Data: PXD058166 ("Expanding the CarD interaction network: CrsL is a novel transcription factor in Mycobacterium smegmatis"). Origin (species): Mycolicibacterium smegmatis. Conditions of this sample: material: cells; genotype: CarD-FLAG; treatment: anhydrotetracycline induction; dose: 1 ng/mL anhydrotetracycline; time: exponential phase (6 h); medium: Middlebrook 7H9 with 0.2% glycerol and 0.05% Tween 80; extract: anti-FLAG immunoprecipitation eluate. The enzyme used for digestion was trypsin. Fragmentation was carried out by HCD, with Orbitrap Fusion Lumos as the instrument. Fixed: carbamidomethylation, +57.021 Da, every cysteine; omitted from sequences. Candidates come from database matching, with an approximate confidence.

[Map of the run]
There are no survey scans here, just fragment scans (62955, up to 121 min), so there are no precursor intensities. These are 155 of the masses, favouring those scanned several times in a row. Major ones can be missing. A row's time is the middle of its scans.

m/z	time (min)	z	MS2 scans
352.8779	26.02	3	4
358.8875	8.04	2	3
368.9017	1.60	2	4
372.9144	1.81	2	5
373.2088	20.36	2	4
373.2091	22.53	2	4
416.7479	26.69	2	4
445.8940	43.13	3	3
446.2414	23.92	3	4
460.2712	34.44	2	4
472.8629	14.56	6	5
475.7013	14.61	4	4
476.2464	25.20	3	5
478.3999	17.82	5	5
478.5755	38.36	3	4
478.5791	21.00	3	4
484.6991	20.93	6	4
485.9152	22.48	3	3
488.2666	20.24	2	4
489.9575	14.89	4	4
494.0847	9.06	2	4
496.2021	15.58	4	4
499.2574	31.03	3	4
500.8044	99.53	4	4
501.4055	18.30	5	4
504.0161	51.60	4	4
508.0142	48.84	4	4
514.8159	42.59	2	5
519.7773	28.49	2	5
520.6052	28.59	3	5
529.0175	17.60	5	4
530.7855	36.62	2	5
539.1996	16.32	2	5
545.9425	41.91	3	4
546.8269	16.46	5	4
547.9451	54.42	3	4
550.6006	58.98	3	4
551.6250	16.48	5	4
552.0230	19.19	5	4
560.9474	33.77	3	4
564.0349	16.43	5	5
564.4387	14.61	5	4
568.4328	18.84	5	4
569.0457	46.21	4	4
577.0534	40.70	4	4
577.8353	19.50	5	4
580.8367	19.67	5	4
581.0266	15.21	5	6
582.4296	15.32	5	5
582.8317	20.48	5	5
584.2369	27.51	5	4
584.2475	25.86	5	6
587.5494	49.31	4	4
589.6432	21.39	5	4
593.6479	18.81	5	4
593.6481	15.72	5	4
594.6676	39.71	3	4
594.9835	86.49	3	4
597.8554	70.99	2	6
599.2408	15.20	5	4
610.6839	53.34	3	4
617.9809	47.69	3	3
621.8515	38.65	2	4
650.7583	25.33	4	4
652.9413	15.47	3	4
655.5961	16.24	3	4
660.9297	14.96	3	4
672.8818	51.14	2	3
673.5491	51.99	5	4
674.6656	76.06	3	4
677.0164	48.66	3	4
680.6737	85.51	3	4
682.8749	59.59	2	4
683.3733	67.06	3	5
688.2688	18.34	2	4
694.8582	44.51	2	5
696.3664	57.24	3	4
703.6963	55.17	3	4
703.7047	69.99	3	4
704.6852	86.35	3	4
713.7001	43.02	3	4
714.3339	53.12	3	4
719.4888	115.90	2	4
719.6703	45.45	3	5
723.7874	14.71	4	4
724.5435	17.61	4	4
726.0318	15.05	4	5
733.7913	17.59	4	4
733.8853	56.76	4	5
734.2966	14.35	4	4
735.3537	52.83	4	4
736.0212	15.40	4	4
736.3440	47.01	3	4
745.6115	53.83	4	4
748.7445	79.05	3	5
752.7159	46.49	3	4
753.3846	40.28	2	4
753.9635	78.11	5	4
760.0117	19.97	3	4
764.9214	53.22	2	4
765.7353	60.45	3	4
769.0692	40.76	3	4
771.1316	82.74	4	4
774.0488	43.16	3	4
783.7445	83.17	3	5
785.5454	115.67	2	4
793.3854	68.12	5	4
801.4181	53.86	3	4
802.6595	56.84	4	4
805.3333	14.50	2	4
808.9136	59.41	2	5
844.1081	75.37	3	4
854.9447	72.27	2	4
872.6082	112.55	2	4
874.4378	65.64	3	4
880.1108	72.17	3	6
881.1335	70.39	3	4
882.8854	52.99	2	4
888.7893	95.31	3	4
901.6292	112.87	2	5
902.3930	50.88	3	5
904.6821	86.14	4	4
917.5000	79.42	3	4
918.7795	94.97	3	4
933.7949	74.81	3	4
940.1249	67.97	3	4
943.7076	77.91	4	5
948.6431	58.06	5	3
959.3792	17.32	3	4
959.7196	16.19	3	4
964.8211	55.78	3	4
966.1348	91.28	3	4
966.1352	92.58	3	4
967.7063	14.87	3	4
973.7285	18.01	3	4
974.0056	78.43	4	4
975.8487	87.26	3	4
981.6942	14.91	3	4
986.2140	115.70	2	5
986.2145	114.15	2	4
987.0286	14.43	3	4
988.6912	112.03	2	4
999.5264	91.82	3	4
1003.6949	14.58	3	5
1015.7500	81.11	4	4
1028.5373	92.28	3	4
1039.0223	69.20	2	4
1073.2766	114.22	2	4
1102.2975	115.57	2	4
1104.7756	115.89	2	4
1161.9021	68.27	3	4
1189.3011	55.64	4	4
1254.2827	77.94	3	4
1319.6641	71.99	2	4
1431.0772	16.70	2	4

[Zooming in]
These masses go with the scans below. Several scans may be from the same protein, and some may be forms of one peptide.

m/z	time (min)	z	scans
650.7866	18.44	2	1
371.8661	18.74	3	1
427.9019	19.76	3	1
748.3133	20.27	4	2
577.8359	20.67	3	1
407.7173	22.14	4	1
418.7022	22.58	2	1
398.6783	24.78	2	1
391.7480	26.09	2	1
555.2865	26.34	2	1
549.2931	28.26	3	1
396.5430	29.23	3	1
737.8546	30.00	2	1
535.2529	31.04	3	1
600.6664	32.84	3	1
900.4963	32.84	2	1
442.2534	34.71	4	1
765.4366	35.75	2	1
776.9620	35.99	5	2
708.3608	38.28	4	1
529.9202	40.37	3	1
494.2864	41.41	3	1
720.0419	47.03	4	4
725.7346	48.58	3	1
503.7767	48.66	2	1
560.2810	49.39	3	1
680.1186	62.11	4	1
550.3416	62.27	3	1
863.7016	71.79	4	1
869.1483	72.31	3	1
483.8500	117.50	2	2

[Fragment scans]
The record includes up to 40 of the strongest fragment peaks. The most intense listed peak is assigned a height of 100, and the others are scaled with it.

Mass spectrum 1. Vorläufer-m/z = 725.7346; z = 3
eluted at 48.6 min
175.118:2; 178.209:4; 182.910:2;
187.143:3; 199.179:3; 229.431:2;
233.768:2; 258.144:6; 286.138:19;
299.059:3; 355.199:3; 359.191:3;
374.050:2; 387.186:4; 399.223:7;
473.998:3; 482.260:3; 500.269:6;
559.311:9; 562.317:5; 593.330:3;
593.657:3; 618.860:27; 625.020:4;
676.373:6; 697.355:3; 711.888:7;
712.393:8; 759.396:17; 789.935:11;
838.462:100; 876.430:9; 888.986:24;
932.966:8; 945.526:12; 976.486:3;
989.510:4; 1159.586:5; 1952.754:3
Rank 1: DGLLTPGVADLGPGGISGRPVAR [good]
What each peak is: 175.12: y1 +R, 562.32: y12++, 618.86: y13++ +L, 676.37: y14++ +D, 711.89: y15++ +A, 789.94: y17++ +GV, 838.46: y18++ +P, 888.99: y19++ +T, 945.53: y20++ +L, 286.14: b3 +DGL, 399.22: b4 +L, 500.27: b5 +T, 482.26: b5-H2O, 258.14: a3, 355.20: int(TPGV), 712.39: y15++ 13C

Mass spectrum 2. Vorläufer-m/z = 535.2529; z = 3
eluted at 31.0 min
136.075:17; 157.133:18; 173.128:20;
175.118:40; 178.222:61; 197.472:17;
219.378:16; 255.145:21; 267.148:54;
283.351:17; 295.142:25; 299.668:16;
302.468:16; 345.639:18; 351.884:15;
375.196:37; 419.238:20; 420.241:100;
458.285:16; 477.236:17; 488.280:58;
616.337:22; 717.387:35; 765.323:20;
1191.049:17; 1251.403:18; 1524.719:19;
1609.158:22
Rank 1: FFESM[Oxidation]TQTQIAER [firm]
What each peak is: 175.12: y1 +R, 375.20: y3 +AE, 488.28: y4 +I, 616.34: y5 +Q, 717.39: y6 +T, 295.14: b2 +FF, 299.67: y5-H2O++, 267.15: a2

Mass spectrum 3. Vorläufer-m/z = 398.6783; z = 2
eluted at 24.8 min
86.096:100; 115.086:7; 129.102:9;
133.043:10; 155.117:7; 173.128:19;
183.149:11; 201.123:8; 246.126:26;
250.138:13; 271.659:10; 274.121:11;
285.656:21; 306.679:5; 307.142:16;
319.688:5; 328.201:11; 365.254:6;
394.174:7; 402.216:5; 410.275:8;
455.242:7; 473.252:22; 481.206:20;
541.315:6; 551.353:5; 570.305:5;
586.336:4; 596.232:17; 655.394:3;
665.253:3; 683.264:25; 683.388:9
Rank 1: SNTEAM[Oxidation]K [tentative]
What each peak is: 129.10: y1-H2O

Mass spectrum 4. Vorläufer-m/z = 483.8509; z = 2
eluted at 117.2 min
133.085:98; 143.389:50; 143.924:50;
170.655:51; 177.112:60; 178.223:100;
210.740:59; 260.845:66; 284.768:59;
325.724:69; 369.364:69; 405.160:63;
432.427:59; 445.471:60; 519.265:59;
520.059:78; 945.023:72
Rank 1: unidentified

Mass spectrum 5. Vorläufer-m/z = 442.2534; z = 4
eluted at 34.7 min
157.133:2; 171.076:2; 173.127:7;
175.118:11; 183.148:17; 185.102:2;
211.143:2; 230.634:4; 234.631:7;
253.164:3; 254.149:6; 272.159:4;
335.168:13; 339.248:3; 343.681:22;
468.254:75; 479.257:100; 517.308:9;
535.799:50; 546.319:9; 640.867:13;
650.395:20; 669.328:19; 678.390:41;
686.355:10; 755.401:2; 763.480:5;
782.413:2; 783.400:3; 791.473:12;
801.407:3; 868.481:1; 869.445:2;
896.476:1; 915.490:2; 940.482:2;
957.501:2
Rank 1: ESLRPLLASLPERER [firm]
What each peak is: 175.12: y1 +R, 230.63: y3++ +RE, 686.36: y5 +PE, 343.68: y5++, 957.50: y8 +ASL, 479.26: y8++, 535.80: y9++ +L, 640.87: y11++ +PL, 517.31: y13+++ +LR, 546.32: y14+++ +S, 669.33: y5-NH3, 335.17: y5-NH3++, 782.41: y6-NH3, 869.45: y7-NH3, 940.48: y8-NH3, 468.25: b4-H2O, 234.63: b4-H2O++, 678.39: b6-H2O, 791.47: b7-H2O, 183.15: int(PL-CO), 211.14: int(PL), 254.15: int(LAS-H2O), 272.16: int(LAS)

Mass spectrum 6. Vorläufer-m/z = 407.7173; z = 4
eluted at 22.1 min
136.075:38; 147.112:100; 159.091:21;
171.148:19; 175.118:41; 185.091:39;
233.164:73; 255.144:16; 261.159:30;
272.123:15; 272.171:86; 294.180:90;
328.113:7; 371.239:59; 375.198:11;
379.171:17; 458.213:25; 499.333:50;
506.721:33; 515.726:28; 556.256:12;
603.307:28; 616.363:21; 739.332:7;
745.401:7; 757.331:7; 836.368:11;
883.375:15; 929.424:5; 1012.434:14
Rank 1: HFRDNSWSVKVPR [firm]
What each peak is: 175.12: y1 +R, 272.17: y2 +P, 371.24: y3 +V, 499.33: y4 +K, 556.26: b4, 757.33: b6 +NS, 379.17: b6++, 515.73: b8++ +WS, 255.14: y2-NH3, 1012.43: b8-H2O, 506.72: b8-H2O++, 159.09: imm. W

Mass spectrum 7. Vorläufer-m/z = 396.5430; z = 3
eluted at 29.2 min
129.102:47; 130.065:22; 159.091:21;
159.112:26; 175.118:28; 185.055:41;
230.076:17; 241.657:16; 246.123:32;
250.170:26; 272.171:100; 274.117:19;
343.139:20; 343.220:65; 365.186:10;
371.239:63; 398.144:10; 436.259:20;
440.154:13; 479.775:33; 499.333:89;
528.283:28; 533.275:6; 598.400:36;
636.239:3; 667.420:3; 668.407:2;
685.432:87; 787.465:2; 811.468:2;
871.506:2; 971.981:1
Against scan 6, the neutral mass is about 440.23 Da lighter. Shared peaks include that scan's y1, y2, y3 and y4.
Rank 1: DNSWSVKVPR [firm]
What each peak is: 175.12: y1 +R, 272.17: y2 +P, 371.24: y3 +V, 499.33: y4 +K, 250.17: y4++, 598.40: y5 +V, 685.43: y6 +S, 343.22: y6++, 871.51: y7 +W, 436.26: y7++, 479.78: y8++ +S, 230.08: b2 +DN, 241.66: y4-NH3++, 667.42: y6-H2O, 668.41: y6-NH3, 528.28: y9-NH3++, 246.12: int(SW-CO), 274.12: int(SW), 159.09: imm. W

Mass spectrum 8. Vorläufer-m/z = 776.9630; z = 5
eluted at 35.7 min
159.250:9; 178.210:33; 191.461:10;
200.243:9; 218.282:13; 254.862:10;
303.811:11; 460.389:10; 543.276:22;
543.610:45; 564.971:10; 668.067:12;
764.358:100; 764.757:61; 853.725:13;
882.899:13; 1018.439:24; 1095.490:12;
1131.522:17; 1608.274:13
Rank 1: unassigned

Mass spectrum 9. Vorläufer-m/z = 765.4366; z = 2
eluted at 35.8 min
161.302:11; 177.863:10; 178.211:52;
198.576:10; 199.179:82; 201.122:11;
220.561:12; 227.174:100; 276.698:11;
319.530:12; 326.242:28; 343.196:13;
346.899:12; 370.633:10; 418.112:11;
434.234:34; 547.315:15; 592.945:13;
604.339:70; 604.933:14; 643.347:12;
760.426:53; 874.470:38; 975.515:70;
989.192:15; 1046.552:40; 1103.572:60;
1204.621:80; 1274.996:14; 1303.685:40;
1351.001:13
Rank 1: IIVTGATNGVGLGTTR [firm]
What each peak is: 434.23: y4, 547.32: y5 +L, 604.34: y6 +G, 760.43: y8 +GV, 874.47: y9 +N, 975.52: y10 +T, 1046.55: y11 +A, 1103.57: y12 +G, 1204.62: y13 +T, 1303.69: y14 +V, 227.17: b2 +II, 326.24: b3 +V, 643.35: y14-H2O++, 199.18: a2, 201.12: int(VT)

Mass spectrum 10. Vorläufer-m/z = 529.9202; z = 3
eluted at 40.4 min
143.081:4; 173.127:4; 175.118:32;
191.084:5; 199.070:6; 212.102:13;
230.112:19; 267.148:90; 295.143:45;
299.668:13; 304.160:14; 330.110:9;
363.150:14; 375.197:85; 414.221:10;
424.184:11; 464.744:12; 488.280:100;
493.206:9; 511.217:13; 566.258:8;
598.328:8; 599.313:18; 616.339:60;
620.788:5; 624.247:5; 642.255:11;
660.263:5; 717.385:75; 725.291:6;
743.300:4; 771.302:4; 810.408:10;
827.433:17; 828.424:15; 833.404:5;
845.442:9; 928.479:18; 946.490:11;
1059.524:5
Compared with scan 2, this peptide measures about 16.00 Da lighter. The peaks in common include scan 2's b2, y1, y3, y4, y5 and y6.
Rank 1: FFESMTQTQIAER [firm]
What each peak is: 175.12: y1 +R, 304.16: y2 +E, 375.20: y3 +A, 488.28: y4 +I, 616.34: y5 +Q, 717.39: y6 +T, 845.44: y7 +Q, 946.49: y8 +T, 295.14: b2 +FF, 424.18: b3 +E, 511.22: b4 +S, 642.26: b5 +M, 743.30: b6 +T, 598.33: y5-H2O, 599.31: y5-NH3, 299.67: y5-H2O++, 827.43: y7-H2O, 828.42: y7-NH3, 414.22: y7-H2O++, 928.48: y8-H2O, 464.74: y8-H2O++, 1059.52: y9-H2O, 493.21: b4-H2O, 624.25: b5-H2O, 725.29: b6-H2O, 267.15: a2, 212.10: int(TQ-H2O), 230.11: int(TQ)

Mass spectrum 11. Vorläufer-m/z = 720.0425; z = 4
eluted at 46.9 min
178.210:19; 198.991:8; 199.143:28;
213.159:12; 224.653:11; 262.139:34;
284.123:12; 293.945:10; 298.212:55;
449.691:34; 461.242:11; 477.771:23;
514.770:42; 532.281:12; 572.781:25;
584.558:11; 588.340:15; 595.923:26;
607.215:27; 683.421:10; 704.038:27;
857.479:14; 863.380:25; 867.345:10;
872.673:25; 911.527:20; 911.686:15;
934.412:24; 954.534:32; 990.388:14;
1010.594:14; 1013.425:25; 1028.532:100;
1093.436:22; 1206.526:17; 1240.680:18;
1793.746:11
Rank 1: unknown

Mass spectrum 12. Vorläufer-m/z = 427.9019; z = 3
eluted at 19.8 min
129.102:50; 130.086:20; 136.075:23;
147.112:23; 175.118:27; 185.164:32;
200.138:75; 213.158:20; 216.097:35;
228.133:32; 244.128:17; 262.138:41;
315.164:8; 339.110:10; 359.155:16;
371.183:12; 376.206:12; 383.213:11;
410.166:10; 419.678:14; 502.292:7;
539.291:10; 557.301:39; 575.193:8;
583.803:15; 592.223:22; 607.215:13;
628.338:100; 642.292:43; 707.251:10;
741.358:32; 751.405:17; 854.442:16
Rank 1: SQVIIVGSDAHR [firm]
What each peak is: 175.12: y1 +R, 383.21: y3 +AH, 642.29: y6 +GSD, 741.36: y7 +V, 371.18: y7++, 854.44: y8 +I, 216.10: b2 +SQ, 315.16: b3 +V, 244.13: int(VGS), 359.16: int(VGSD)

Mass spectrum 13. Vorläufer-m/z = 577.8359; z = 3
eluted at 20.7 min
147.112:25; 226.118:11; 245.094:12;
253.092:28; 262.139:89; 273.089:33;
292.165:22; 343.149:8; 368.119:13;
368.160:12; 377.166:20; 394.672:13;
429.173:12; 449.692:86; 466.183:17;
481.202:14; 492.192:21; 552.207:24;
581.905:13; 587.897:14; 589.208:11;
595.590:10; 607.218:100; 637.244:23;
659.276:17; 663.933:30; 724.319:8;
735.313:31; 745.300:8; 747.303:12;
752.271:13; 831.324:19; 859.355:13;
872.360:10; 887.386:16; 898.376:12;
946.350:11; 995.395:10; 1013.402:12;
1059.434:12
Rank 1: unassigned

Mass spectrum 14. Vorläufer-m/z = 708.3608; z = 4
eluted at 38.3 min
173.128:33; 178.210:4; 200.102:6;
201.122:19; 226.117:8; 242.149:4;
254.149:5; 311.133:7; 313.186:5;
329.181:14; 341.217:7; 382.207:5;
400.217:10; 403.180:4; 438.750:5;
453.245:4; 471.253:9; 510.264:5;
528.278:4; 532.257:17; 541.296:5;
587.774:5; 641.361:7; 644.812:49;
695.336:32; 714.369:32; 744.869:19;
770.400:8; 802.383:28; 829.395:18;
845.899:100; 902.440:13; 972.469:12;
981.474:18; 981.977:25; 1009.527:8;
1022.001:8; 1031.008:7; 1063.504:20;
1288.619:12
Rank 1: SLQAAGLEVGTISDVTPQPHN[Deamidated]GCRPPK [firm]
What each peak is: 341.22: y3 +PPK, 714.37: y6 +GCR, 829.40: y7 +N[Deamidated], 1063.50: y9 +PH, 532.26: y9++, 1288.62: y11 +PQ, 644.81: y11++, 695.34: y12++ +T, 744.87: y13++ +V, 802.38: y14++ +D, 845.90: y15++ +S, 902.44: y16++ +I, 981.47: y18++ +GT, 1031.01: y19++ +V, 201.12: b2 +SL, 329.18: b3 +Q, 400.22: b4 +A, 471.25: b5 +A, 528.28: b6 +G, 641.36: b7 +L, 770.40: b8 +E, 587.77: y10-NH3++, 972.47: y18-H2O++, 1022.00: y19-H2O++, 382.21: b4-H2O, 453.25: b5-H2O, 510.26: b6-H2O, 1009.53: b11-H2O, 173.13: a2, 200.10: int(QA), 226.12: int(PQ), 242.15: int(LQ), 313.19: int(LQA), 403.18: int(SDVT), 981.98: y18++ 13C

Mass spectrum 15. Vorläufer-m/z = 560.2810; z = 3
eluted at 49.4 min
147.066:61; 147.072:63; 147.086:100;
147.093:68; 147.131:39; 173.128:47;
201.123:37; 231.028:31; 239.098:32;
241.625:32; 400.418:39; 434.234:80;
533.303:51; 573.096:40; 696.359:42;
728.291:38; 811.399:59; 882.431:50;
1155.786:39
Rank 1: VTPAEEAVADYVTSAR [good]
What each peak is: 434.23: y4, 533.30: y5 +V, 696.36: y6 +Y, 811.40: y7 +D, 882.43: y8 +A, 201.12: b2 +VT, 173.13: a2

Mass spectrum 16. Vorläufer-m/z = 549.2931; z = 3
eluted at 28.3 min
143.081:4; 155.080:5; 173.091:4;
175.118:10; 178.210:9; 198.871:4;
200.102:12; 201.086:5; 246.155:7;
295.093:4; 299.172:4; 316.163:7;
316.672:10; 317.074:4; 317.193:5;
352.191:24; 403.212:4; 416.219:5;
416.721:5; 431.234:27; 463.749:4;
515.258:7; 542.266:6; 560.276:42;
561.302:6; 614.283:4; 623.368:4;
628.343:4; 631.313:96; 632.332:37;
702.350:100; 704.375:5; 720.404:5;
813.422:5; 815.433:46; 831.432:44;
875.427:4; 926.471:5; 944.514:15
Rank 1: KSTPFAAQLAAENAAR [firm]
What each peak is: 175.12: y1 +R, 246.16: y2 +A, 317.19: y3 +A, 431.23: y4 +N, 560.28: y5 +E, 631.31: y6 +A, 316.16: y6++, 702.35: y7 +A, 815.43: y8 +L, 561.30: b5, 632.33: b6 +A, 316.67: b6++, 352.19: b7++ +A, 831.43: b8 +Q, 416.22: b8++, 944.51: b9 +L, 542.27: y5-H2O, 614.28: y6-NH3, 926.47: y9-NH3, 299.17: b3-H2O, 813.42: b8-H2O, 143.08: int(AA), 173.09: int(AE-CO), 200.10: int(AQ), 201.09: int(AE), 515.26: int(PFAAQ), 628.34: int(PFAAQL), 416.72: b8++ 13C

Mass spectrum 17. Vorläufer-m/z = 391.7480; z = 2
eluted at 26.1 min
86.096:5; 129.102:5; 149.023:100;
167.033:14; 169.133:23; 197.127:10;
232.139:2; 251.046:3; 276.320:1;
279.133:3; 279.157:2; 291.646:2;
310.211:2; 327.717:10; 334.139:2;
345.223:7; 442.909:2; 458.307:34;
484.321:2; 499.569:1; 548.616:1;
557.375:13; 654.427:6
Rank 1: GAPVLIGR [firm]
What each peak is: 232.14: y2 +GR, 345.22: y3 +I, 458.31: y4 +L, 557.38: y5 +V, 654.43: y6 +P, 327.72: y6++, 310.21: int(PVL), 86.10: imm. L/I

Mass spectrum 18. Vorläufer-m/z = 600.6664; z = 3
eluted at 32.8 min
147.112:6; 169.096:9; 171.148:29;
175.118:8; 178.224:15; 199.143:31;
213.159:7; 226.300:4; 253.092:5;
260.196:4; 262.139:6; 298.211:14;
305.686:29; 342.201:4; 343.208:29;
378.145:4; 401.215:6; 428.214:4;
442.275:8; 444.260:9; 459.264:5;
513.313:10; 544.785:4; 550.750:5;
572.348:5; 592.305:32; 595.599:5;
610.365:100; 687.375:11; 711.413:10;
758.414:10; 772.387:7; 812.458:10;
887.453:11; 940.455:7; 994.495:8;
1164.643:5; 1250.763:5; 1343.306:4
Rank 1: VVVLSSNSTTTTPAVPAR [firm]
What each peak is: 175.12: y1 +R, 343.21: y3 +PA, 442.28: y4 +V, 513.31: y5 +A, 610.37: y6 +P, 305.69: y6++, 711.41: y7 +T, 812.46: y8 +T, 199.14: b2 +VV, 298.21: b3 +V, 171.15: a2, 169.10: int(PA), 213.16: int(VL)

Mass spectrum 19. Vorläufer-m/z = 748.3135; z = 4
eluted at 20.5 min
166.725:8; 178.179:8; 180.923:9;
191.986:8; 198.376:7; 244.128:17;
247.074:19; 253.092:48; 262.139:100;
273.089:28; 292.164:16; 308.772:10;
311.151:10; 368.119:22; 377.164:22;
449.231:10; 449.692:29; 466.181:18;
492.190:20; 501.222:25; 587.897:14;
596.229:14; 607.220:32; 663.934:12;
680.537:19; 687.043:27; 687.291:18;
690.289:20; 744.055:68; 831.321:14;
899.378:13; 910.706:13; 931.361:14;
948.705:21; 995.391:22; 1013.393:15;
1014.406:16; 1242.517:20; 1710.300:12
Rank 1: unassigned

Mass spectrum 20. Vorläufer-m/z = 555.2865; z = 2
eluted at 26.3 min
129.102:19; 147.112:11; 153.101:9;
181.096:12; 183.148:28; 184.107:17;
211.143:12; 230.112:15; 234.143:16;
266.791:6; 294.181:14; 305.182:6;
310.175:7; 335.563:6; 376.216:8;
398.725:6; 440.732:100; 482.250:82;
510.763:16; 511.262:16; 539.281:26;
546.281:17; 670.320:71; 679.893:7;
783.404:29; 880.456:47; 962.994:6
Rank 1: AGTPIMYAASK [firm]
What each peak is: 147.11: y1 +K, 234.14: y2 +S, 305.18: y3 +A, 376.22: y4 +A, 539.28: y5 +Y, 670.32: y6 +M, 783.40: y7 +I, 880.46: y8 +P, 440.73: y8++, 230.11: b3 +AGT, 129.10: y1-H2O, 482.25: y9-H2O++, 510.76: y10-H2O++, 546.28: parent-H2O++, 183.15: int(PI-CO), 211.14: int(PI), 511.26: y10-H2O++ 13C

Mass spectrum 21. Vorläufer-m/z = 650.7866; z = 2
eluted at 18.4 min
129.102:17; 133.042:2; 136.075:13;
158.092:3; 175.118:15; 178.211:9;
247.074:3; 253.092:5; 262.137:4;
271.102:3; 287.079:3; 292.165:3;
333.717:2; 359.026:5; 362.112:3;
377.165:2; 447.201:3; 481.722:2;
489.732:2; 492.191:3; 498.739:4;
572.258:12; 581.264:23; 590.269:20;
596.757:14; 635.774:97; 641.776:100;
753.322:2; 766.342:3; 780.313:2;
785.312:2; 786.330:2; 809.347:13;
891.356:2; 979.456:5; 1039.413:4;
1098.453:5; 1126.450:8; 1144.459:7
Rank 1: not identified

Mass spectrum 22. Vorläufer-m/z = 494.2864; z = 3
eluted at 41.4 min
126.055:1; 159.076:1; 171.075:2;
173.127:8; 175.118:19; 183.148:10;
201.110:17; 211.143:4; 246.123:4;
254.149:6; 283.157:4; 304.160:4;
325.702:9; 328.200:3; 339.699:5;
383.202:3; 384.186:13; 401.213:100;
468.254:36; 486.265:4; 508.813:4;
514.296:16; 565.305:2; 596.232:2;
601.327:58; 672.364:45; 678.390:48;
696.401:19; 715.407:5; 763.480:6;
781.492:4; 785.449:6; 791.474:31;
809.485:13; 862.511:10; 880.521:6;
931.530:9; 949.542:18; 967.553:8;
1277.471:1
Against scan 5, this peptide measures about 285.15 Da lighter. The peaks in common include scan 5's y1. Shifted by that mass, divided by the ion's charge: that scan's y5 to 401.21 (y3 here), y5++ to 201.11 (y3++ here), y8 to 672.36 (y6 here).
Rank 1: ESLRPLLASLPER [firm]
What each peak is: 175.12: y1 +R, 304.16: y2 +E, 401.21: y3 +P, 201.11: y3++, 514.30: y4 +L, 601.33: y5 +S, 672.36: y6 +A, 785.45: y7 +L, 486.27: b4, 696.40: b6 +PL, 809.49: b7 +L, 880.52: b8 +A, 967.55: b9 +S, 383.20: y3-H2O, 384.19: y3-NH3, 468.25: b4-H2O, 565.31: b5-H2O, 283.16: b5-H2O++, 678.39: b6-H2O, 339.70: b6-H2O++, 791.47: b7-H2O, 862.51: b8-H2O, 949.54: b9-H2O, 781.49: a7, 159.08: int(AS), 183.15: int(PL-CO), 211.14: int(PL)

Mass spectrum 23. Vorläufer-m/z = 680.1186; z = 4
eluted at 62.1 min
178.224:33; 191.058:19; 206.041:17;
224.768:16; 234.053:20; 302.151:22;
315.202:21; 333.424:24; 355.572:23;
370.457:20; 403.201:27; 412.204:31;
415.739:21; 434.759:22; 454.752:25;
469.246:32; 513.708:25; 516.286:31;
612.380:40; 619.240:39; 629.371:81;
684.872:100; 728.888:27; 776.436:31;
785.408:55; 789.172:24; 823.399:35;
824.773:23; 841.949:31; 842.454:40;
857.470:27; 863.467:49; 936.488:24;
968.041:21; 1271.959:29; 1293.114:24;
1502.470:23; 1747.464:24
Rank 1: QATHNITGLVLNSPFFDLHGPGILR [good]
What each peak is: 612.38: y6, 684.87: y12++, 785.41: y14++ +NS, 841.95: y15++ +L, 823.40: b8, 412.20: b8++, 936.49: b9 +L, 403.20: b8-H2O++, 842.45: y15++ 13C

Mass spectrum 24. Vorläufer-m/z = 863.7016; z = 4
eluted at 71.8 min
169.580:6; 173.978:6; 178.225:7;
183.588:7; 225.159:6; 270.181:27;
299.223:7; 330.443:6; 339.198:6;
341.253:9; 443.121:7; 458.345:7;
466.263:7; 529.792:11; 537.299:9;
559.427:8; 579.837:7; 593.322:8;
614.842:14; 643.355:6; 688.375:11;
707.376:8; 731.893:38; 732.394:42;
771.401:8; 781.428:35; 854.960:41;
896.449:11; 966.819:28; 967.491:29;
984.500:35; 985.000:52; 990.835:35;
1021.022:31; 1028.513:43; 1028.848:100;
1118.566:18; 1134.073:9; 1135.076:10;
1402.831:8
Rank 1: VGLVNAVNRFDVEAGSDFVSFAVPTIMGEVRR [good]
What each peak is: 529.79: y9++, 614.84: y11++ +AV, 688.38: y12++ +F, 731.89: y13++ +S, 781.43: y14++ +V, 854.96: y15++ +F, 984.50: y18++ +GSD, 1134.07: y21++ +VEA, 966.82: y26+++, 1028.51: y28+++ +NA, 270.18: b3 +VGL, 593.32: b11++, 707.38: b13++ +VE, 771.40: b15++ +AG, 466.26: b5-NH3, 537.30: b6-NH3, 732.39: y13++ 13C, 985.00: y18++ 13C, 1028.85: y28+++ 13C

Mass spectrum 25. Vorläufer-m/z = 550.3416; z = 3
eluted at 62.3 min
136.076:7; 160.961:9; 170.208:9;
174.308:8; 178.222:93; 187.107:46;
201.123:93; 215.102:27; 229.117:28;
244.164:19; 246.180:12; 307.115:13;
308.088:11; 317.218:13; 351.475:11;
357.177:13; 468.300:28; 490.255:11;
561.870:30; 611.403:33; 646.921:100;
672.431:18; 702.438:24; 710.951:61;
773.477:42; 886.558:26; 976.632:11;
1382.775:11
Rank 1: DLQAVAALRPILAAVK [good]
What each peak is: 246.18: y2 +VK, 317.22: y3 +A, 561.87: y11++, 611.40: y12++ +V, 646.92: y13++ +A, 710.95: y14++ +Q, 229.12: b2 +DL, 357.18: b3 +Q, 702.44: y14-NH3++, 201.12: a2

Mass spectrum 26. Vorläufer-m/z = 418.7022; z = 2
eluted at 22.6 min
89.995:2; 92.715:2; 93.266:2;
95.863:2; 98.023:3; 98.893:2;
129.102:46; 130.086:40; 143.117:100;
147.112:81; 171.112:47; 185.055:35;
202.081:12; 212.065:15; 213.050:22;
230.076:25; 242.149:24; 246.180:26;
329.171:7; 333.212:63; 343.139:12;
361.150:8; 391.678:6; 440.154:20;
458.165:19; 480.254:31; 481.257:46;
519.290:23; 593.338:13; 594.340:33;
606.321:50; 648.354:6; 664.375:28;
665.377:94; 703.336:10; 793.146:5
Rank 1: DNSWSVK via the M+1 peak [firm]
What each peak is: 147.11: y1 +K, 246.18: y2 +V, 333.21: y3 +S, 519.29: y4 +W, 606.32: y5 +S, 230.08: b2 +DN, 129.10: y1-H2O, 130.09: y1-NH3, 703.34: y6-NH3, 212.07: b2-H2O, 213.05: b2-NH3, 202.08: a2, 343.14: int(SWS-H2O), 361.15: int(SWS)

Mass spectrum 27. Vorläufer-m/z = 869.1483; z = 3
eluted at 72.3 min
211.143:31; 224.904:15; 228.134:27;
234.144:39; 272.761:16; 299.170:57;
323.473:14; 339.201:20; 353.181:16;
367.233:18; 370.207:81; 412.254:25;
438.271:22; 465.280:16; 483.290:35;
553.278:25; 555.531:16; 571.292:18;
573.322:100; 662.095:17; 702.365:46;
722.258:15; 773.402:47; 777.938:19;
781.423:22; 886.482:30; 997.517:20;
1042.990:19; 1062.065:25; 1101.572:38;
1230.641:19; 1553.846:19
Rank 1: LNALAPGAIMTPLLQSQLAEPLESK [good]
What each peak is: 234.14: y2 +SK, 573.32: y5 +PLE, 702.37: y6 +E, 773.40: y7 +A, 886.48: y8 +L, 1101.57: y10 +SQ, 1062.07: y20++, 228.13: b2 +LN, 299.17: b3 +A, 412.25: b4 +L, 483.29: b5 +A, 997.52: y9-NH3, 465.28: b5-H2O, 211.14: int(PL), 339.20: int(LAPG), 370.21: int(NALA), 571.29: int(PGAIMT)

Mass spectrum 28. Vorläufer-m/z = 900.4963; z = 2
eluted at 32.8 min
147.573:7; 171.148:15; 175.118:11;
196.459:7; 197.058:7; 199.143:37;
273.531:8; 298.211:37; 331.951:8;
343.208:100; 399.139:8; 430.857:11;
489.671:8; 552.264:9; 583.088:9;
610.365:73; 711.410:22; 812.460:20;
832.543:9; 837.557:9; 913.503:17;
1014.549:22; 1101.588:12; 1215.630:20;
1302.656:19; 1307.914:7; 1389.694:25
The same neutral mass as scan 18, at another charge and at about the same time. Shared peaks include scan 18's b2, b3, y1, y3, y6, y7 and y8.
Rank 1: VVVLSSNSTTTTPAVPAR [firm]
What each peak is: 175.12: y1 +R, 343.21: y3 +PA, 610.37: y6 +PAV, 711.41: y7 +T, 812.46: y8 +T, 913.50: y9 +T, 1014.55: y10 +T, 1101.59: y11 +S, 1215.63: y12 +N, 1302.66: y13 +S, 1389.69: y14 +S, 199.14: b2 +VV, 298.21: b3 +V, 171.15: a2

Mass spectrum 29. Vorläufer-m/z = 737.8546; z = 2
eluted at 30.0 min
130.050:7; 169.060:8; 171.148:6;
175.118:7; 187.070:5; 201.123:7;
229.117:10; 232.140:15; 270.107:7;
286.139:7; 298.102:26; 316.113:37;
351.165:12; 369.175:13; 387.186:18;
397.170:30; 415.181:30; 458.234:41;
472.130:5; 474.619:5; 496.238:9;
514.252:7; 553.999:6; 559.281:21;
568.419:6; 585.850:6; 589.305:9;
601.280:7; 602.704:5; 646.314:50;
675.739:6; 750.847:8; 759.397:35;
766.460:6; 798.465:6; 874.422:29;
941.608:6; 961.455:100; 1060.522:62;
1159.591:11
Rank 1: EGEVVSDLSTPEGR [firm]
What each peak is: 175.12: y1 +R, 232.14: y2 +G, 458.23: y4 +PE, 559.28: y5 +T, 646.31: y6 +S, 759.40: y7 +L, 874.42: y8 +D, 961.46: y9 +S, 1060.52: y10 +V, 1159.59: y11 +V, 187.07: b2 +EG, 316.11: b3 +E, 415.18: b4 +V, 514.25: b5 +V, 601.28: b6 +S, 169.06: b2-H2O, 298.10: b3-H2O, 397.17: b4-H2O, 496.24: b5-H2O, 387.19: a4, 201.12: int(LS), 229.12: int(EV), 286.14: int(GEV)

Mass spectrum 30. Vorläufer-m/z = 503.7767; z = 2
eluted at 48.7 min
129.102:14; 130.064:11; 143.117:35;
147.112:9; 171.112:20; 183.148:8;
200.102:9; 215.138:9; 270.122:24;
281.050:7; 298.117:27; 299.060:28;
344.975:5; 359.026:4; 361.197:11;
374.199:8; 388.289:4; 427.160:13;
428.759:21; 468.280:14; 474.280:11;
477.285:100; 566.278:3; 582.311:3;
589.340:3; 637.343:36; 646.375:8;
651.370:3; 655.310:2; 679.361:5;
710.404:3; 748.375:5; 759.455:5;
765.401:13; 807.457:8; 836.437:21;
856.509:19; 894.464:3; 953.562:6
Rank 1: GLAQYLWR [firm]
What each peak is: 361.20: y2 +WR, 474.28: y3 +L, 637.34: y4 +Y, 765.40: y5 +Q, 836.44: y6 +A, 171.11: b2 +GL, 748.38: y5-NH3, 143.12: a2
Likely co-fragmented peptide: EWELPPIEELKK (3+), giving 147.11: y1, 388.29: y3, 646.38: y5, 655.31: b5, 759.46: y6, 856.51: y7, 953.56: y8

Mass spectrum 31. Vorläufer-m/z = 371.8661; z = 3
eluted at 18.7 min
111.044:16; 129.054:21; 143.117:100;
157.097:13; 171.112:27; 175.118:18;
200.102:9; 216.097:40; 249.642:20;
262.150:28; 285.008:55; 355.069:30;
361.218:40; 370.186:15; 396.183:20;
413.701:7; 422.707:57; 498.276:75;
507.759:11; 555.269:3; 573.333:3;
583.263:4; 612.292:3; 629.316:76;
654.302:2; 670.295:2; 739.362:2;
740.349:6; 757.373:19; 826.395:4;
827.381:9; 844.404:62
Rank 1: VGISQMHVSR [firm]
What each peak is: 175.12: y1 +R, 262.15: y2 +S, 361.22: y3 +V, 498.28: y4 +H, 249.64: y4++, 629.32: y5 +M, 757.37: y6 +Q, 844.40: y7 +S, 422.71: y7++, 507.76: y9++ +GI, 157.10: b2 +VG, 612.29: y5-NH3, 739.36: y6-H2O, 740.35: y6-NH3, 370.19: y6-H2O++, 826.40: y7-H2O, 827.38: y7-NH3, 413.70: y7-H2O++, 143.12: int(GI-CO), 171.11: int(GI), 216.10: int(SQ)

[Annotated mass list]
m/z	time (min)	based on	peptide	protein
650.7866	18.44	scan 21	unknown	-
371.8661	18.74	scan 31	VGISQMHVSR	RNA polymerase sigma-F factor (A0QTD8)
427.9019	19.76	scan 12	SQVIIVGSDAHR	Short-chain dehydrogenase/reductase SDR (I7GB26)
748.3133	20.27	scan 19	unknown	-
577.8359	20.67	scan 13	unknown	-
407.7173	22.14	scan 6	HFRDNSWSVKVPR	RNA polymerase sigma-F factor (A0QTD8)
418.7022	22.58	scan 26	DNSWSVK via the M+1 peak	RNA polymerase sigma-F factor (A0QTD8)
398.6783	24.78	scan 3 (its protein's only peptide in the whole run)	SNTEAM[Oxidation]K (only a guess)	Fic protein family protein (A0QUA9), if the peptide is right (rests on one peptide)
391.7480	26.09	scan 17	GAPVLIGR	Short-chain dehydrogenase/reductase SDR (I7GB26)
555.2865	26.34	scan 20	AGTPIMYAASK	3-alpha-hydroxysteroid dehydrogenase (A0QYL7)
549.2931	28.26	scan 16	KSTPFAAQLAAENAAR	rpsK
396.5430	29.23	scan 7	DNSWSVKVPR	RNA polymerase sigma-F factor (A0QTD8)
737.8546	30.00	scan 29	EGEVVSDLSTPEGR	3-alpha-hydroxysteroid dehydrogenase (A0QYL7)
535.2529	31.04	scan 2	FFESM[Oxidation]TQTQIAER	RNA polymerase sigma-F factor (A0QTD8)
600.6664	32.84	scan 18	VVVLSSNSTTTTPAVPAR	3-alpha-hydroxysteroid dehydrogenase (A0QYL7)
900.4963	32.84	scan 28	VVVLSSNSTTTTPAVPAR	3-alpha-hydroxysteroid dehydrogenase (A0QYL7)
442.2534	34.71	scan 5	ESLRPLLASLPERER	RNA polymerase sigma-F factor (A0QTD8)
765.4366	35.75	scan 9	IIVTGATNGVGLGTTR	Short-chain dehydrogenase/reductase SDR (I7GB26)
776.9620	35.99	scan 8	unknown	-
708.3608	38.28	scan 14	SLQAAGLEVGTISDVTPQPHN[Deamidated]GCRPPK	rpsK
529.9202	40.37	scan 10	FFESMTQTQIAER	RNA polymerase sigma-F factor (A0QTD8)
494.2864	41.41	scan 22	ESLRPLLASLPER	RNA polymerase sigma-F factor (A0QTD8)
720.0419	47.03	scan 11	unknown	-
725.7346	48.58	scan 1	DGLLTPGVADLGPGGISGRPVAR	pyrD
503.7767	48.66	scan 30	GLAQYLWR	3-alpha-hydroxysteroid dehydrogenase (A0QYL7)
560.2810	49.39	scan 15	VTPAEEAVADYVTSAR	pyrD
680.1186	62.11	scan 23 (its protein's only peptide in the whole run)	QATHNITGLVLNSPFFDLHGPGILR	Serine aminopeptidase S33 domain-containing protein (I7FJU5) (rests on one peptide)
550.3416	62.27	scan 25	DLQAVAALRPILAAVK	pyrD
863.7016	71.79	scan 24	VGLVNAVNRFDVEAGSDFVSFAVPTIMGEVRR	RNA polymerase sigma-F factor (A0QTD8)
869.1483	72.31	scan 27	LNALAPGAIMTPLLQSQLAEPLESK	3-alpha-hydroxysteroid dehydrogenase (A0QYL7)
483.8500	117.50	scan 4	unknown	-

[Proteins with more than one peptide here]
- Scans 1, 15 and 25: 3 peptides of Dihydroorotate dehydrogenase (quinone) (pyrD, A0QZY9). These scans cover residues 150-165, 188-203 and 248-270 of its 354 residues.
- Scans 2, 5, 6, 7, 10, 22, 24, 26 and 31: 8 peptides of RNA polymerase sigma-F factor (MSMEG_1804, A0QTD8). These scans cover residues 63-107, 193-207 and 214-236 of its 250 residues.
- Scans 9, 12 and 17: 3 peptides of Short-chain dehydrogenase/reductase SDR (MSMEI_6381, I7GB26). These scans cover residues 18-33, 136-147 and 266-273 of its 300 residues.
- Scans 14 and 16: 2 peptides of Small ribosomal subunit protein uS11 (rpsK, A0QSL6). These scans cover residues 66-81 and 108-134 of its 138 residues.
- Scans 18, 20, 27, 28, 29 and 30: 5 peptides of 3-alpha-hydroxysteroid dehydrogenase (MSMEG_3704, A0QYL7). These scans cover residues 52-65, 128-145, 168-178, 201-225 and 286-293 of its 300 residues.